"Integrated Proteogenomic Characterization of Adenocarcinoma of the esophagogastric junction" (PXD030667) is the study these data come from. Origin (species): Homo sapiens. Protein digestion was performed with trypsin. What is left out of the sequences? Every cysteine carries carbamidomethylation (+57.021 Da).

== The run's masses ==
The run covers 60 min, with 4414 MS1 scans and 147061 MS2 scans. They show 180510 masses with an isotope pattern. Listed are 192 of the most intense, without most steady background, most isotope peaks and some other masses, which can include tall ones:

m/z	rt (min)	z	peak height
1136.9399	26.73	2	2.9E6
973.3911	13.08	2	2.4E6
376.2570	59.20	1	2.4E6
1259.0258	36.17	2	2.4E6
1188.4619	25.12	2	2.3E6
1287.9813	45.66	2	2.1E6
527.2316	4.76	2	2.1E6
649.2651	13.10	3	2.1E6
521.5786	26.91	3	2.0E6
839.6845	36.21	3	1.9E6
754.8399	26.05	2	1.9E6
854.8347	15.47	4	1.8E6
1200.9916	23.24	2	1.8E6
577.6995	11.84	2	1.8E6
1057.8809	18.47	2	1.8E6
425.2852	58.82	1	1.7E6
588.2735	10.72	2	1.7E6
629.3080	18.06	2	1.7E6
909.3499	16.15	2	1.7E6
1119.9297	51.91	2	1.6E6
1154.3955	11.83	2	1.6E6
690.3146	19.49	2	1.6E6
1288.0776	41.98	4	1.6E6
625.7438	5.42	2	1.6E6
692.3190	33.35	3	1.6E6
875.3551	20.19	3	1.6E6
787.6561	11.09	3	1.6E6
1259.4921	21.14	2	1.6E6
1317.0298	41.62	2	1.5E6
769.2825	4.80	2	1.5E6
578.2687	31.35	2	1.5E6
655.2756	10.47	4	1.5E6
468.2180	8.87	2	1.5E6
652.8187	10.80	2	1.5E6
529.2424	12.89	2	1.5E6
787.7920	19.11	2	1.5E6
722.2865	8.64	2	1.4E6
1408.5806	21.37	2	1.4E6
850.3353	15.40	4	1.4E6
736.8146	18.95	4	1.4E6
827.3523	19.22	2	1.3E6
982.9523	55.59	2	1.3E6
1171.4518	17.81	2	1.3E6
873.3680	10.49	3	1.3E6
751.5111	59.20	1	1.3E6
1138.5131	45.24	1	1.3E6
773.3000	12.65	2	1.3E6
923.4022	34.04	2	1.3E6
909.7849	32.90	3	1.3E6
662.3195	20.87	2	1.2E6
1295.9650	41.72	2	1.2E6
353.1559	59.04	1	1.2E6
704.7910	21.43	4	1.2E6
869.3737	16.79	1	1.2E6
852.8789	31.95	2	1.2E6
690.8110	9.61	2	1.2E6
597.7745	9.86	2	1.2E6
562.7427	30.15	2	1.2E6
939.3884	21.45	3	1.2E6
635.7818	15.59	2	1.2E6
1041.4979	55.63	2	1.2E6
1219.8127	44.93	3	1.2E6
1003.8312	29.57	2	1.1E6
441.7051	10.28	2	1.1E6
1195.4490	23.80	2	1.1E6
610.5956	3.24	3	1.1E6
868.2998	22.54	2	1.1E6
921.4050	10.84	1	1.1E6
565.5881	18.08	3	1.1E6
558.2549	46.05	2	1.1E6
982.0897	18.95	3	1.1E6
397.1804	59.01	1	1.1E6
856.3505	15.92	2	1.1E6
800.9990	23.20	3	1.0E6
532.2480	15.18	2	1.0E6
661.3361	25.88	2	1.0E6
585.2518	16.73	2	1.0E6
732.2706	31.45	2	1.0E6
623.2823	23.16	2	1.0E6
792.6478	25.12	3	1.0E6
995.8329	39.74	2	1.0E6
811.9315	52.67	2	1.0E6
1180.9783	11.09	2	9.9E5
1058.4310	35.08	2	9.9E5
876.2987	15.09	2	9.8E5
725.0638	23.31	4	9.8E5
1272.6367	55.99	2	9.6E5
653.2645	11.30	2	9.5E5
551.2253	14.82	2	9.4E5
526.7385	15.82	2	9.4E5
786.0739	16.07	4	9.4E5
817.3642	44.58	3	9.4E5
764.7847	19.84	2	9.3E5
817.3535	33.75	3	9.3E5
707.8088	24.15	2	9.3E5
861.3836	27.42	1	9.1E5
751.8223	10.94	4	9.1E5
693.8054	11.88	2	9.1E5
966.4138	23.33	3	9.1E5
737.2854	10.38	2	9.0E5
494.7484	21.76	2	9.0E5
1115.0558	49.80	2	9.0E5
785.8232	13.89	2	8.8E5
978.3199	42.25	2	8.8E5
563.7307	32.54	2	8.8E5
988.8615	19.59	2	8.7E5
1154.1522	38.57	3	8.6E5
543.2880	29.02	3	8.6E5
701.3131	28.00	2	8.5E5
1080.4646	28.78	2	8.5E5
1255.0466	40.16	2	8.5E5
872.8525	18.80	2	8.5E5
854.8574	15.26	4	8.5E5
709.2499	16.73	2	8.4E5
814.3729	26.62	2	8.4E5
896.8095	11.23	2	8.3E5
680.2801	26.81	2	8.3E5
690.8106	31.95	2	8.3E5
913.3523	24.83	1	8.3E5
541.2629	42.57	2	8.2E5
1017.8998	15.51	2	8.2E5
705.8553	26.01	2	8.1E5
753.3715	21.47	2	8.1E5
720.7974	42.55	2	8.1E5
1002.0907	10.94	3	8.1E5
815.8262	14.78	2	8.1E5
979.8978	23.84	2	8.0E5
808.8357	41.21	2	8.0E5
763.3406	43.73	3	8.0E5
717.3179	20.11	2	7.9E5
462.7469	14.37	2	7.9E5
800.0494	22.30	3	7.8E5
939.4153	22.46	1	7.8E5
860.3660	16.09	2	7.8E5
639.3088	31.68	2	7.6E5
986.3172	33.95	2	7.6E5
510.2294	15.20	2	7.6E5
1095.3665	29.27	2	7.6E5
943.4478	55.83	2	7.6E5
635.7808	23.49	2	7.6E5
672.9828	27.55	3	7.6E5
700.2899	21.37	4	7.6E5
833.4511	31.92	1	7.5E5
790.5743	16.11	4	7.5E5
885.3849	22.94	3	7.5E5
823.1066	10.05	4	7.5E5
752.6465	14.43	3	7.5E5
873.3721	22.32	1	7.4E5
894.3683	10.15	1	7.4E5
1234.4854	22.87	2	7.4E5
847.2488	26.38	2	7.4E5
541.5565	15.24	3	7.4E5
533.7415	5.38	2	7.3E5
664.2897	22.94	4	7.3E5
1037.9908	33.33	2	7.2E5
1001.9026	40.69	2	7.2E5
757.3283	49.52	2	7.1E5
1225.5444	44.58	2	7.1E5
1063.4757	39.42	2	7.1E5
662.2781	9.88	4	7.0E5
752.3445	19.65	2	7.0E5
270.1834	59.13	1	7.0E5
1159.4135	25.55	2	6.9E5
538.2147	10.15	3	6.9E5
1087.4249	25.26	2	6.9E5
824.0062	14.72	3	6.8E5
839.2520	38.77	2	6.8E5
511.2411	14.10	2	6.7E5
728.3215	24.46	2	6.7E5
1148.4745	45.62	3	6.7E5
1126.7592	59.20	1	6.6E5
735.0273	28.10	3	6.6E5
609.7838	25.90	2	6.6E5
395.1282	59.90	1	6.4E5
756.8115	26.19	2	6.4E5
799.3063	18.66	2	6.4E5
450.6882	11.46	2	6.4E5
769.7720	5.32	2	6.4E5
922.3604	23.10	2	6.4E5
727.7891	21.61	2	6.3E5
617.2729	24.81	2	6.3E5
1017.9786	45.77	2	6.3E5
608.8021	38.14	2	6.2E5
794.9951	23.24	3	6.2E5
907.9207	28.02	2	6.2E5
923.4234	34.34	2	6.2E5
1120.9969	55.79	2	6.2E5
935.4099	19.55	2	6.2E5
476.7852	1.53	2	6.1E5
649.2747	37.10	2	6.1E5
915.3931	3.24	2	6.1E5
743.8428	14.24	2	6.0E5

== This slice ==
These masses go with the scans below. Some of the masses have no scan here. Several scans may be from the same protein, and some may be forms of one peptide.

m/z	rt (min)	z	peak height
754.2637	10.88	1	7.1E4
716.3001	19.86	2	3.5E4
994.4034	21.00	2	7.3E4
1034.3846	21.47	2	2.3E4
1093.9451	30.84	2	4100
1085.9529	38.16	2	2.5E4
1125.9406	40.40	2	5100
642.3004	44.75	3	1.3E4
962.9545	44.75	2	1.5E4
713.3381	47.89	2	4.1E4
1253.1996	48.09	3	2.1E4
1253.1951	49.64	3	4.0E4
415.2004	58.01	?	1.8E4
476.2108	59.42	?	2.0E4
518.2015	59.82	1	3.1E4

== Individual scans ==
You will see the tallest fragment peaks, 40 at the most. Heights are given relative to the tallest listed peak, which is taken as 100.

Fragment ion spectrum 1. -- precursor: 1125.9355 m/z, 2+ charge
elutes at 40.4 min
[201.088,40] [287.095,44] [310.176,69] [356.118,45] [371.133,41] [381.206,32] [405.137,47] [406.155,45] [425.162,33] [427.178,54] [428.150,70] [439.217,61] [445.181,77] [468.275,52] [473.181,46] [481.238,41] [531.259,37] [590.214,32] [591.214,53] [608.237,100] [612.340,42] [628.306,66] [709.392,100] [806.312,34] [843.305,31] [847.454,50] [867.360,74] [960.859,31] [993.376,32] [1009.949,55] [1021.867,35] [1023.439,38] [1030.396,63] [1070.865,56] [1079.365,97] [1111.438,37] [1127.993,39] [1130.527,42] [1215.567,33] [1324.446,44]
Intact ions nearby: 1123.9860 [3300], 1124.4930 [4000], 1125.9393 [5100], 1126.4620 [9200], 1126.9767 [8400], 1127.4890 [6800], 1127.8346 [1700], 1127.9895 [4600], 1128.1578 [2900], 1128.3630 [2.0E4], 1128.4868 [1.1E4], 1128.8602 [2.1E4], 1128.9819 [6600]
What it could be:
1. EAFEEMEGTS(ph)PSS(ph)PPPSGVR | 0.30
2. EAFEEMEGTS(ph)PS(ph)SPPPSGVR | 0.10
3. EAFEEMEGT(ph)SPSS(ph)PPPSGVR | 0.10
Same sequence; the site is what is uncertain.
Protein: Tensin-1 (TNS1, Q9HBL0), if the peptide is right
Labelled peaks under the best match:
- y(6), 612.34
- y(7), 709.39
- b(2), 201.09

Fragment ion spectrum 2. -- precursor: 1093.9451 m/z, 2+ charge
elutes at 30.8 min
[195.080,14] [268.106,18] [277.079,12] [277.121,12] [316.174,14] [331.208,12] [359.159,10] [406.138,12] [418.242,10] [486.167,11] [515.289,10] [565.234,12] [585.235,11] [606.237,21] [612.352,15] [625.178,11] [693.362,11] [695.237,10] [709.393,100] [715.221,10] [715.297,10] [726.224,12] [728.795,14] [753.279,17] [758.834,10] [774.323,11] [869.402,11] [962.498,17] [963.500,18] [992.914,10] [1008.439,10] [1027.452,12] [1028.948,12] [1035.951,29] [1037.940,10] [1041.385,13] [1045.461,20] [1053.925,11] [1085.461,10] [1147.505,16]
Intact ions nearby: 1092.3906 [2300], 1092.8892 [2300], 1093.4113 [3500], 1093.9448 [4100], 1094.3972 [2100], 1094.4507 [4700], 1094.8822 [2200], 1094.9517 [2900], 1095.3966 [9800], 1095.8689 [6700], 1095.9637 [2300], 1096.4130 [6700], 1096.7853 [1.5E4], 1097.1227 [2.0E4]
What it could be:
1. EAFEEM(ox)EGTSPSS(ph)PPPSGVR | 0.70
2. EAFEEM(ox)EGTSPS(ph)SPPPSGVR | 0.15
Same sequence; the site is what is uncertain.
Protein: Tensin-1 (TNS1, Q9HBL0)
Labelled peaks under the best match:
- y(3), 331.21
- y(4), 418.24
- y(5), 515.29
- y(6), 612.35
- y(7), 709.39
- y(11), 1147.51
- b(5), 606.24
- b(6), 753.28
- y(10)-H3PO4, 962.50
- y(10)-H3PO4 isotope, 963.50

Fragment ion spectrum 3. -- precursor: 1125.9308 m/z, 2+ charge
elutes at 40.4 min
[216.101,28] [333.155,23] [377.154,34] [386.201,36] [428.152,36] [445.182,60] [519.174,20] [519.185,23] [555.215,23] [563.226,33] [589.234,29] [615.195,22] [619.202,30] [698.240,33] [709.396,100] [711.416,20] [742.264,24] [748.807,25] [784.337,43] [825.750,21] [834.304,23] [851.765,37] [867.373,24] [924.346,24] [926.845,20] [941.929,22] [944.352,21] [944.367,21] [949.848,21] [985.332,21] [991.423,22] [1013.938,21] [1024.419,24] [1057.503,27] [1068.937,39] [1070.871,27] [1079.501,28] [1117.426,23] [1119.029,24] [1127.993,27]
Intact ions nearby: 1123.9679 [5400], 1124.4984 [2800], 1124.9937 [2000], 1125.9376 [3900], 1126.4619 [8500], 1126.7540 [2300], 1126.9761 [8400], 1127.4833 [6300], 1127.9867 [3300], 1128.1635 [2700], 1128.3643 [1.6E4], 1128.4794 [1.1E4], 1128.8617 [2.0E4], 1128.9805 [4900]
What it could be:
1. EAFEEMEGTS(ph)PSS(ph)PPPSGVR | 0.30
2. EAFEEMEGTS(ph)PS(ph)SPPPSGVR | 0.10
3. EAFEEMEGT(ph)SPSS(ph)PPPSGVR | 0.10
4. EAFEEMEGT(ph)S(ph)PSSPPPSGVR | 0.05
Same sequence; the site is what is uncertain.
Protein: Tensin-1 (TNS1, Q9HBL0), if the peptide is right
Labelled peaks under the best match:
- y(7), 709.40
- y(14)-H2O 2+, 748.81
- p-NH3 2+, 1117.43

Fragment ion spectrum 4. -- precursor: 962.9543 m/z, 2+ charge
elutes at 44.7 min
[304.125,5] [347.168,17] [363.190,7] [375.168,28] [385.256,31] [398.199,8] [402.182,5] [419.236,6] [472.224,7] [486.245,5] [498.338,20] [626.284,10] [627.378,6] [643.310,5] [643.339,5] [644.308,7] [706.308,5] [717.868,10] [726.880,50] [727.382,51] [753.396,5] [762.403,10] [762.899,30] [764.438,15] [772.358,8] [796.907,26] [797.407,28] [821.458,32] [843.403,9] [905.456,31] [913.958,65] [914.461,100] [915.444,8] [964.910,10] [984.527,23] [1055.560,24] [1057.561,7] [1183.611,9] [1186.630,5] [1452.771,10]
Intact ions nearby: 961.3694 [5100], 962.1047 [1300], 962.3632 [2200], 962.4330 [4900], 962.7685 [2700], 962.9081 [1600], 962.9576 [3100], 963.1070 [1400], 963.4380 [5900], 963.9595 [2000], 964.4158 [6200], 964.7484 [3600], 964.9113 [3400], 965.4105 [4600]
What it could be:
1. SFS(ph)APATQAYGHEIPLR | 0.90
2. S(ph)FSAPATQAYGHEIPLR | 0.05
Same sequence; the site is what is uncertain.
Protein: Tensin-1 (TNS1, Q9HBL0)
Labelled peaks under the best match:
- y(3), 385.26
- y(4), 498.34
- y(5), 627.38
- y(6), 764.44
- y(7), 821.46
- y(8), 984.53
- y(9), 1055.56
- y(10), 1183.61
- y(13), 1452.77
- y(13) 2+, 726.88
- y(14) 2+, 762.40
- y(13)-H2O 2+, 717.87
- y(14)-H2O 2+, 753.40
- y(15)-H3PO4 2+, 796.91
- b(3)-H3PO4, 304.13
- b(4)-H3PO4, 375.17
- b(5)-H3PO4, 472.22
- b(7)-H3PO4, 644.31
- b(8)-H3PO4, 772.36
- b(9)-H3PO4, 843.40
- p-H3PO4 2+, 913.96
- internal PATQ, 398.20
- y(13) 2+ isotope, 727.38
- y(15)-H3PO4 2+ isotope, 797.41
- p-H3PO4 2+ isotope, 914.46

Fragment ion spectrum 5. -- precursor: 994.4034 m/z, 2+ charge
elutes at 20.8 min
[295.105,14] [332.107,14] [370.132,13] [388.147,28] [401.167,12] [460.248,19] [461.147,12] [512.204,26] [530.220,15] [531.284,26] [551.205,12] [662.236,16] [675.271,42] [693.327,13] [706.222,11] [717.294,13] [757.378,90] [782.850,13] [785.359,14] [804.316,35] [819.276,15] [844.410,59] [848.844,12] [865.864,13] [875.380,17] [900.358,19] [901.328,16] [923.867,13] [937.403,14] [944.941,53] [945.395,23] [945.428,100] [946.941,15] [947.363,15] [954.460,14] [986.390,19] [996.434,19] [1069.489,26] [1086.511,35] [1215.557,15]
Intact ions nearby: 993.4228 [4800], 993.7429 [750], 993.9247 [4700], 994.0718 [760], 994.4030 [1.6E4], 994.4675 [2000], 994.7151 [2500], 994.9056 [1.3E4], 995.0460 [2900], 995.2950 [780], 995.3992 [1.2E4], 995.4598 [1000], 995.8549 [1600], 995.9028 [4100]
What it could be:
1. AAS(ph)DGQYENQSPEATSPR | 0.90
Protein: Tensin-1 (TNS1, Q9HBL0)
Labelled peaks:
- y(4), 460.25
- y(5), 531.28
- y(7), 757.38
- y(8), 844.41
- y(10), 1086.51
- y(11), 1215.56
- y(9)-H2O, 954.46
- y(10)-NH3, 1069.49
- b(6)-H3PO4, 512.20
- b(7)-H3PO4, 675.27
- b(8)-H3PO4, 804.32

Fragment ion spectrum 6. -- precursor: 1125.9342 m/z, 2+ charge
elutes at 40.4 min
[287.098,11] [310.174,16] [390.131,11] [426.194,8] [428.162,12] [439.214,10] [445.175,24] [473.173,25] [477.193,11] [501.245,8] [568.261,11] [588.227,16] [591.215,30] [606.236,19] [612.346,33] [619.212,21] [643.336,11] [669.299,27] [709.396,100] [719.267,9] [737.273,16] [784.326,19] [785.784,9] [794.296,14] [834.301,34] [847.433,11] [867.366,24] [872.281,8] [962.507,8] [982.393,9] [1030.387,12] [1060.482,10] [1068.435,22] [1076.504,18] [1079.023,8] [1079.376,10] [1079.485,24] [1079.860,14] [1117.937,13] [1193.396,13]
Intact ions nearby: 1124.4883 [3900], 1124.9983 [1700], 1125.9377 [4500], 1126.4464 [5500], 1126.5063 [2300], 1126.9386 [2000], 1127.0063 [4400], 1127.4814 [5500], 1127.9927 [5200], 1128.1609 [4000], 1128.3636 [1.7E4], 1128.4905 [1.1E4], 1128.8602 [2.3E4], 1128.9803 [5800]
What it could be:
1. EAFEEMEGTS(ph)PSS(ph)PPPSGVR | 0.70
2. EAFEEMEGT(ph)SPSS(ph)PPPSGVR | 0.10
3. EAFEEMEGTS(ph)PS(ph)SPPPSGVR | 0.10
Same sequence; the site is what is uncertain.
Protein: Tensin-1 (TNS1, Q9HBL0)
Labelled peaks under the best match:
- y(6), 612.35
- y(7), 709.40
- y(10), 1060.48
- b(4), 477.19
- b(5), 606.24
- b(6), 737.27
- y(10)-H3PO4, 962.51
- b(5)-H2O, 588.23
- b(6)-H2O, 719.27
- internal EEM, 390.13

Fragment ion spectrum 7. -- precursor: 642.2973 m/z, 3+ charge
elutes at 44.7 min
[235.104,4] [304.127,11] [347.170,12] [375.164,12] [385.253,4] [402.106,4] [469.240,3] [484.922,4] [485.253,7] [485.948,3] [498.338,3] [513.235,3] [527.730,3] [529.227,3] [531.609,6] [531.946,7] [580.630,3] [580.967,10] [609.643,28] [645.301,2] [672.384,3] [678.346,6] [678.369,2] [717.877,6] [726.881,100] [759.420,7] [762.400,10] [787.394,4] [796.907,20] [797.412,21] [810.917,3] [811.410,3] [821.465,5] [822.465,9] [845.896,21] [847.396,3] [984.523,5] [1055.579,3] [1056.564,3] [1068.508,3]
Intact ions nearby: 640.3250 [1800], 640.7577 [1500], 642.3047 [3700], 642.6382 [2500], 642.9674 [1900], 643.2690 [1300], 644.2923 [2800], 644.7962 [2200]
The same neutral mass as scan 4, in a different charge state and at about the same time. Shared peaks include that scan's y(3), y(4), y(7), y(8), y(9), y(13) 2+ and y(14) 2+.
What it could be:
1. SFS(ph)APATQAYGHEIPLR | 0.98
Protein: Tensin-1 (TNS1, Q9HBL0)
Labelled peaks:
- y(3), 385.25
- y(4), 498.34
- y(7), 821.47
- y(8), 984.52
- y(9), 1055.58
- y(12) 2+, 678.35
- y(13) 2+, 726.88
- y(14) 2+, 762.40
- y(15) 2+, 845.90
- b(2), 235.10
- b(3), 402.11
- y(13)-H2O 2+, 717.88
- y(15)-H3PO4 2+, 796.91
- b(3)-H3PO4, 304.13
- b(4)-H3PO4, 375.16
- p-H3PO4 3+, 609.64
- internal PATQA, 469.24
- y(15)-H3PO4 2+ isotope, 797.41

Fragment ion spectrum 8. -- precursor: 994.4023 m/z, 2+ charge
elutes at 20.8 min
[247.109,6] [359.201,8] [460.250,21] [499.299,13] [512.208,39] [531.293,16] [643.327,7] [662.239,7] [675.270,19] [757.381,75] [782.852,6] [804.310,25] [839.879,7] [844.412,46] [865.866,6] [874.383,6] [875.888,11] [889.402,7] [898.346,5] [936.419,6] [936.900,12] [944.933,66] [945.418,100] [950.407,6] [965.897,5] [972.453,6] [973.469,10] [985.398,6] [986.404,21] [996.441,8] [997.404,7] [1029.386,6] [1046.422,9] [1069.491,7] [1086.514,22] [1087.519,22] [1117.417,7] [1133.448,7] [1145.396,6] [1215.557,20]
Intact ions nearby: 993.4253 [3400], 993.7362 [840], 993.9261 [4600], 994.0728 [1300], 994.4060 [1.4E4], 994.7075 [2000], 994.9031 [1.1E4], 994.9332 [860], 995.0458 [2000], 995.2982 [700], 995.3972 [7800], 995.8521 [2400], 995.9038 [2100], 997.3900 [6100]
The same precursor as scan 5 and at about the same time. Recurring here: scan 5's y(4), y(7), y(8), y(10) and y(11).
What it could be:
1. AAS(ph)DGQYENQSPEATSPR | 0.99
Protein: Tensin-1 (TNS1, Q9HBL0)
Labelled peaks:
- y(3), 359.20
- y(4), 460.25
- y(7), 757.38
- y(8), 844.41
- y(10), 1086.51
- y(11), 1215.56
- y(10)-NH3, 1069.49
- y(16)-H3PO4 2+, 874.38
- b(6)-H3PO4, 512.21
- b(7)-H3PO4, 675.27
- b(8)-H3PO4, 804.31
- b(10)-H3PO4, 1046.42
- b(11)-H3PO4, 1133.45
- p-H3PO4 2+, 945.42
- p-H2O 2+, 985.40
- y(10) isotope, 1087.52

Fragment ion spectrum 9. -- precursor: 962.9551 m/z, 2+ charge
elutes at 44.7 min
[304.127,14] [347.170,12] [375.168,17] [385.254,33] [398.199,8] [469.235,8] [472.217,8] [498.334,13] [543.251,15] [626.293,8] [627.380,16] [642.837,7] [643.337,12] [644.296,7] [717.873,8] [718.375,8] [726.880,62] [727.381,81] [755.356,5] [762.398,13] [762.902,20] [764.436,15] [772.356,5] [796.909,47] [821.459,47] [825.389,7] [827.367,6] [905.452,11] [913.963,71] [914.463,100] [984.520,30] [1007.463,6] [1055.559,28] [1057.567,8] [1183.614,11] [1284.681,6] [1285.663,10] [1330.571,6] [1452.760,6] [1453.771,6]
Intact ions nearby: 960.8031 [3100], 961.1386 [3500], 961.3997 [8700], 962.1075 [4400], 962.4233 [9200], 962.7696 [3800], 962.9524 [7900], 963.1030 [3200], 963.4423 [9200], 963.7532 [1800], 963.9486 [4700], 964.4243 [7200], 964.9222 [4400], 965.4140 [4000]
The same precursor as scan 4 and at about the same time. Shared peaks include scan 4's y(6), y(7), y(8), y(9), y(10), y(13), y(13) 2+ and y(14) 2+.
What it could be:
1. SFS(ph)APATQAYGHEIPLR | 0.98
Protein: Tensin-1 (TNS1, Q9HBL0)
Labelled peaks:
- y(3), 385.25
- y(4), 498.33
- y(5), 627.38
- y(6), 764.44
- y(7), 821.46
- y(8), 984.52
- y(9), 1055.56
- y(10), 1183.61
- y(11) 2+, 642.84
- y(13), 1452.76
- y(13) 2+, 726.88
- y(14) 2+, 762.40
- y(13)-H2O 2+, 717.87
- y(15)-H3PO4 2+, 796.91
- b(3)-H3PO4, 304.13
- b(4)-H3PO4, 375.17
- b(5)-H3PO4, 472.22
- b(6)-H3PO4, 543.25
- b(7)-H3PO4, 644.30
- b(8)-H3PO4, 772.36
- p-H3PO4 2+, 913.96
- internal PATQ, 398.20
- internal PATQA, 469.24
- y(11) 2+ isotope, 643.34
- y(13)-H2O 2+ isotope, 718.38
- y(13) 2+ isotope, 727.38
- y(14) 2+ isotope, 762.90
- p-H3PO4 2+ isotope, 914.46
- y(13) isotope, 1453.77

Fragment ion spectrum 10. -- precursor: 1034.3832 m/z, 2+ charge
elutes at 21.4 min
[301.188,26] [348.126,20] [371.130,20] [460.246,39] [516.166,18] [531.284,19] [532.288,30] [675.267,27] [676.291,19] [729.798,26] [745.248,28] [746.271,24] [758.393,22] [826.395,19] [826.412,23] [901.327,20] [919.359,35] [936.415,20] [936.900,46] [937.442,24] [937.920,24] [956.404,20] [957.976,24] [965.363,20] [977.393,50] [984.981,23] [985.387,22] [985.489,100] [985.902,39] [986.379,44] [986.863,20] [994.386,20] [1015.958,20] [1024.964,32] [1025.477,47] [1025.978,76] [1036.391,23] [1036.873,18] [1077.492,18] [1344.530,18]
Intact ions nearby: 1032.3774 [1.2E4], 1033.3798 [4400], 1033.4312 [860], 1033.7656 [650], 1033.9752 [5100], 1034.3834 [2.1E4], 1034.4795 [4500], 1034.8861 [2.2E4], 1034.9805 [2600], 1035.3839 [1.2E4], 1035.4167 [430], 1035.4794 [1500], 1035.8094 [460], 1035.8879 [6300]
What it could be:
1. AAS(ph)DGQYENQS(ph)PEATSPR | 0.85
Protein: Tensin-1 (TNS1, Q9HBL0)
Labelled peaks:
- y(4), 460.25
- y(5), 531.28
- y(12) 2+, 729.80
- y(8)-H3PO4, 826.41
- b(7)-H3PO4, 675.27
- p-H3PO4 2+, 985.39

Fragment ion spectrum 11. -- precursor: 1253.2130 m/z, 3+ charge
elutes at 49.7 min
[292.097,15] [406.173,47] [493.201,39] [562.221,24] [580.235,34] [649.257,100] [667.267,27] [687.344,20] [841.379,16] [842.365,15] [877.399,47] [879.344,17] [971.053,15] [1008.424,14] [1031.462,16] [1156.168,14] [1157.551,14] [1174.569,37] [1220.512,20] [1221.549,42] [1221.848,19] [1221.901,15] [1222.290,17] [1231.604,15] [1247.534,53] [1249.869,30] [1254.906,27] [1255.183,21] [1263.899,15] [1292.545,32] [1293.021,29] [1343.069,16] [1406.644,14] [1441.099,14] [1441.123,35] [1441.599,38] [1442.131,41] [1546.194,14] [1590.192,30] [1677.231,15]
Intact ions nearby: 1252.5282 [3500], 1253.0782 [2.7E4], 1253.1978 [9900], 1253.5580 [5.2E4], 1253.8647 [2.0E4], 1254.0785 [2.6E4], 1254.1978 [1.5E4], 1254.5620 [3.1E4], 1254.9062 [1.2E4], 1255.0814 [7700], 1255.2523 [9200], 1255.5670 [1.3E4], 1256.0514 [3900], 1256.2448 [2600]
What it could be:
1. NYQSSSPLPTVGSSYSSPDYSLQHFSSS(ph)PESQAR | 0.60
2. NYQSSSPLPTVGSSYSSPDYSLQHFSS(ph)SPESQAR | 0.15
3. NYQSSSPLPTVGSSYSSPDYSLQHFS(ph)SSPESQAR | 0.10
Same sequence; the site is what is uncertain.
Protein: Tensin-1 (TNS1, Q9HBL0)
Labelled peaks under the best match:
- y(6), 687.34
- y(17) 2+, 1008.42
- y(21) 2+, 1220.51
- y(23) 2+, 1292.55
- y(26) 2+, 1441.12
- y(28) 2+, 1546.19
- b(3), 406.17
- b(4), 493.20
- b(5), 580.24
- b(6), 667.27
- b(8), 877.40
- b(11), 1174.57
- b(12), 1231.60
- b(5)-H2O, 562.22
- b(6)-H2O, 649.26
- b(11)-NH3, 1157.55
- p-NH3 3+, 1247.53

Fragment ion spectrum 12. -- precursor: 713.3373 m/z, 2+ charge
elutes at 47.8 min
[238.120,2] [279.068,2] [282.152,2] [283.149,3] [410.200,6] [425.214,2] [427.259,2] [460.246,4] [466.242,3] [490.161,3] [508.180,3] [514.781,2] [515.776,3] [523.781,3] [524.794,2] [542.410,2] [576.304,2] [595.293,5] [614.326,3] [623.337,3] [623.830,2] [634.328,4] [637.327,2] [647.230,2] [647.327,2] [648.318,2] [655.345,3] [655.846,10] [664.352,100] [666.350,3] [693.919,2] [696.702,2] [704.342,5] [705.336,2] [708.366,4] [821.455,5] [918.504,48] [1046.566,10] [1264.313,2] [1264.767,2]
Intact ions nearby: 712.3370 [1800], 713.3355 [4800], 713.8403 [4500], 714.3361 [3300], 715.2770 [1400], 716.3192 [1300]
What it could be:
1. T(ph)PTQPLLESGFR | 0.95
2. TPT(ph)QPLLESGFR | 0.05
Same sequence; the site is what is uncertain.
Protein: Tensin-1 (TNS1, Q9HBL0)
Labelled peaks under the best match:
- y(4), 466.24
- y(5), 595.29
- y(6), 708.37
- y(7), 821.46
- y(8), 918.50
- y(9), 1046.57
- y(9) 2+, 523.78
- b(4), 508.18
- y(9)-H2O 2+, 514.78
- y(11)-NH3 2+, 614.33
- b(4)-H3PO4, 410.20
- b(4)-H2O, 490.16
- p-H3PO4 2+, 664.35
- p-H2O 2+, 704.34

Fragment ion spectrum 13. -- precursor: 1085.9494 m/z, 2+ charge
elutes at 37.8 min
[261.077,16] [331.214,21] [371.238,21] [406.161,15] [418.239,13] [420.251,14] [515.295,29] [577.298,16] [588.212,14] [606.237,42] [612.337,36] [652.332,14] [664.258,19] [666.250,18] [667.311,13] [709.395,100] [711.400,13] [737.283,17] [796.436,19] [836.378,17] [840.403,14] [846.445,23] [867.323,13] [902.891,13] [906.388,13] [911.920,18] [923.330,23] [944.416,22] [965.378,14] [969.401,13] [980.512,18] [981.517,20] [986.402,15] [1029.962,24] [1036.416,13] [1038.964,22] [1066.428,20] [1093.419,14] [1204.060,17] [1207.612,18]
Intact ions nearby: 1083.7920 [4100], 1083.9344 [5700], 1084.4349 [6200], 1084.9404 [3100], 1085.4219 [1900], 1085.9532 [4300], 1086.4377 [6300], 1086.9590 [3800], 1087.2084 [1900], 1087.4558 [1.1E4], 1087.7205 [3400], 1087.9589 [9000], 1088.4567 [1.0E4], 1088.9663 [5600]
What it could be:
1. EAFEEMEGTS(ph)PSSPPPSGVR | 0.85
2. EAFEEMEGT(ph)SPSSPPPSGVR | 0.15
Same sequence; the site is what is uncertain.
Protein: Tensin-1 (TNS1, Q9HBL0)
Labelled peaks under the best match:
- y(3), 331.21
- y(4), 418.24
- y(5), 515.30
- y(6), 612.34
- y(7), 709.40
- y(8), 796.44
- y(10), 980.51
- b(5), 606.24
- b(6), 737.28
- b(8), 923.33
- y(13)-H3PO4, 1207.61
- b(10)-H3PO4, 1093.42
- internal FEE, 406.16
- y(10) isotope, 981.52

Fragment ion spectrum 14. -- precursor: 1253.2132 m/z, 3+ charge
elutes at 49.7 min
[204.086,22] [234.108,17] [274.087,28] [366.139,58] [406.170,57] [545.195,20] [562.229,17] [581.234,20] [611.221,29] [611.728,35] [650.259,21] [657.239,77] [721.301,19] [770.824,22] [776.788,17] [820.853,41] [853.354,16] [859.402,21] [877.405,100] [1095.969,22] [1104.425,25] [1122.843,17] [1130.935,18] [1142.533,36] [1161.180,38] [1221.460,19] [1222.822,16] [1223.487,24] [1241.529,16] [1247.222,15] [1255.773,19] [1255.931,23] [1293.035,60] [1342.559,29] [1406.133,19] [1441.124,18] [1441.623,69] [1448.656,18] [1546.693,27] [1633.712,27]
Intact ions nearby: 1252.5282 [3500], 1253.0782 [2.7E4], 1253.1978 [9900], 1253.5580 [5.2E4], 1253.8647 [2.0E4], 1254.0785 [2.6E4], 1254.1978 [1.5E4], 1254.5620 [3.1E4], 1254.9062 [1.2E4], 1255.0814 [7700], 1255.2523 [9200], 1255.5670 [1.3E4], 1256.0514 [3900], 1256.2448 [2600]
What it could be:
1. NYQSSSPLPTVGSSYSSPDYSLQHFSSS(ph)PESQAR | 0.30
2. NYQSSSPLPTVGSSYSSPDYSLQHFSSSPES(ph)QAR | 0.15
3. NYQSSSPLPTVGSSYSSPDYSLQHFSS(ph)SPESQAR | 0.10
4. NYQSSSPLPTVGSSYSSPDYSLQHFS(ph)SSPESQAR | 0.05
Same sequence; the site is what is uncertain.
Protein: Tensin-1 (TNS1, Q9HBL0), if the peptide is right
Labelled peaks under the best match:
- y(14) 2+, 820.85
- y(26) 2+, 1441.12
- b(3), 406.17
- b(8), 877.41
- y(27)-H3PO4 2+, 1448.66
- b(5)-H2O, 562.23
- b(8)-H2O, 859.40
- p-H2O 3+, 1247.22

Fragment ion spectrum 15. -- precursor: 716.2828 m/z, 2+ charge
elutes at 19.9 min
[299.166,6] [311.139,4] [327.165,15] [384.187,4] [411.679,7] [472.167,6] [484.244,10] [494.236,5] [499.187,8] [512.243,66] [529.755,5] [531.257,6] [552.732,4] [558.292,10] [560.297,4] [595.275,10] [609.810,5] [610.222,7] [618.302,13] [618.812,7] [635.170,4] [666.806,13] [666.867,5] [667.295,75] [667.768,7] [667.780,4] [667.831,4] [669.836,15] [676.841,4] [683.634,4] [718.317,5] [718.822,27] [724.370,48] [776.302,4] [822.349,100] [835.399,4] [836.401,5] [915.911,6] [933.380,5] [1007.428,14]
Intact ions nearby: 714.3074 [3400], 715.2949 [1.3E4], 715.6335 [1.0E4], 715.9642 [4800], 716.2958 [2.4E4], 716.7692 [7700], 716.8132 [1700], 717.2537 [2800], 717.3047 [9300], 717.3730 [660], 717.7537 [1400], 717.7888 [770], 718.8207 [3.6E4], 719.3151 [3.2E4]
What it could be:
1. SGS(ph)LGQPS(ph)PSAQR | 0.65
2. S(ph)GSLGQPS(ph)PSAQR | 0.20
Same sequence; the site is what is uncertain.
Protein: Tensin-1 (TNS1, Q9HBL0)
Labelled peaks under the best match:
- y(7), 822.35
- y(7) 2+, 411.68
- y(9), 1007.43
- b(6), 610.22
- y(7)-H3PO4, 724.37
- y(8)-NH3, 933.38
- y(11)-H3PO4 2+, 595.28
- b(4)-H3PO4, 327.17
- b(5)-H3PO4, 384.19
- b(6)-H3PO4, 512.24
- b(8)-H3PO4, 776.30
- p-H3PO4 2+, 667.30

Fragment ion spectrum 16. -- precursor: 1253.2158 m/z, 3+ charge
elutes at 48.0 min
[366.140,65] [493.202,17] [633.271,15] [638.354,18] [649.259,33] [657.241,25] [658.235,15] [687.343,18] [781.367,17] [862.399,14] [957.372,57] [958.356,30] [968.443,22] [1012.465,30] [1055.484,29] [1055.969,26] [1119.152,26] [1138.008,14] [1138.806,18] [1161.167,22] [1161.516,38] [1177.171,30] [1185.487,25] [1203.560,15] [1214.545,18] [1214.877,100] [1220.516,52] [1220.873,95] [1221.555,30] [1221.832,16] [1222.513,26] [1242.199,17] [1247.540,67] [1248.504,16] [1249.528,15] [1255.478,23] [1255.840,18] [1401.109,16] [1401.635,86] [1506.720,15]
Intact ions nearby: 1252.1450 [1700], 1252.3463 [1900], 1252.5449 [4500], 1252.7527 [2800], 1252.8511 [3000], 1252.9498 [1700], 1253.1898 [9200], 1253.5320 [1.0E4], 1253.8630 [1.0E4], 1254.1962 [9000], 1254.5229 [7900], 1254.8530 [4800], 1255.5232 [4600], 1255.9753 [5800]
What it could be:
1. NYQSSS(ph)PLPTVGSSYSSPDYSLQHFSSSPESQAR | 0.40
2. NYQSS(ph)SPLPTVGSSYSSPDYSLQHFSSSPESQAR | 0.10
Same sequence; the site is what is uncertain.
Protein: Tensin-1 (TNS1, Q9HBL0), if the peptide is right
Labelled peaks under the best match:
- y(6), 687.34
- y(15) 2+, 862.40
- y(17) 2+, 968.44
- y(19) 2+, 1055.48
- y(26) 2+, 1401.11
- b(4), 493.20
- b(8), 957.37
- y(11)-H2O, 1214.55
- b(6)-H3PO4, 649.26
- p-NH3 3+, 1247.54

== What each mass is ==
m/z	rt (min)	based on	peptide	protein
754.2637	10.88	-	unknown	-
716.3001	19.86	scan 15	SGS(ph)LGQPS(ph)PSAQR (site uncertain)	TNS1
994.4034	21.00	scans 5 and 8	AAS(ph)DGQYENQSPEATSPR	TNS1
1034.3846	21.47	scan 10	AAS(ph)DGQYENQS(ph)PEATSPR	TNS1
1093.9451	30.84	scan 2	EAFEEM(ox)EGTSPSS(ph)PPPSGVR (site uncertain)	TNS1
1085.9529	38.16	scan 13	EAFEEMEGTS(ph)PSSPPPSGVR (site uncertain)	TNS1
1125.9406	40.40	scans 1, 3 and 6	EAFEEMEGTS(ph)PSS(ph)PPPSGVR (site uncertain)	TNS1
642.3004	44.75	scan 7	SFS(ph)APATQAYGHEIPLR	TNS1
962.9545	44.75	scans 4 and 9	SFS(ph)APATQAYGHEIPLR	TNS1
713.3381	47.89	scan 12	T(ph)PTQPLLESGFR (site uncertain)	TNS1
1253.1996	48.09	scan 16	NYQSSS(ph)PLPTVGSSYSSPDYSLQHFSSSPESQAR (only a guess)	TNS1, if the peptide is right
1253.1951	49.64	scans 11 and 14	NYQSSSPLPTVGSSYSSPDYSLQHFSSS(ph)PESQAR (site uncertain)	TNS1
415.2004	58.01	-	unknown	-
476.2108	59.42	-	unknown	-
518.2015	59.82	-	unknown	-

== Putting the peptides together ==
- Scans 2, 4, 5, 6, 7, 8, 9, 10, 11, 12, 13 and 15: 6 peptides of Tensin-1 (TNS1, Q9HBL0). These scans cover residues 1022-1039, 1076-1095, 1150-1166 and 1209-1267 of its 1839 residues. Scans 1, 3, 14 and 16 may belong here too.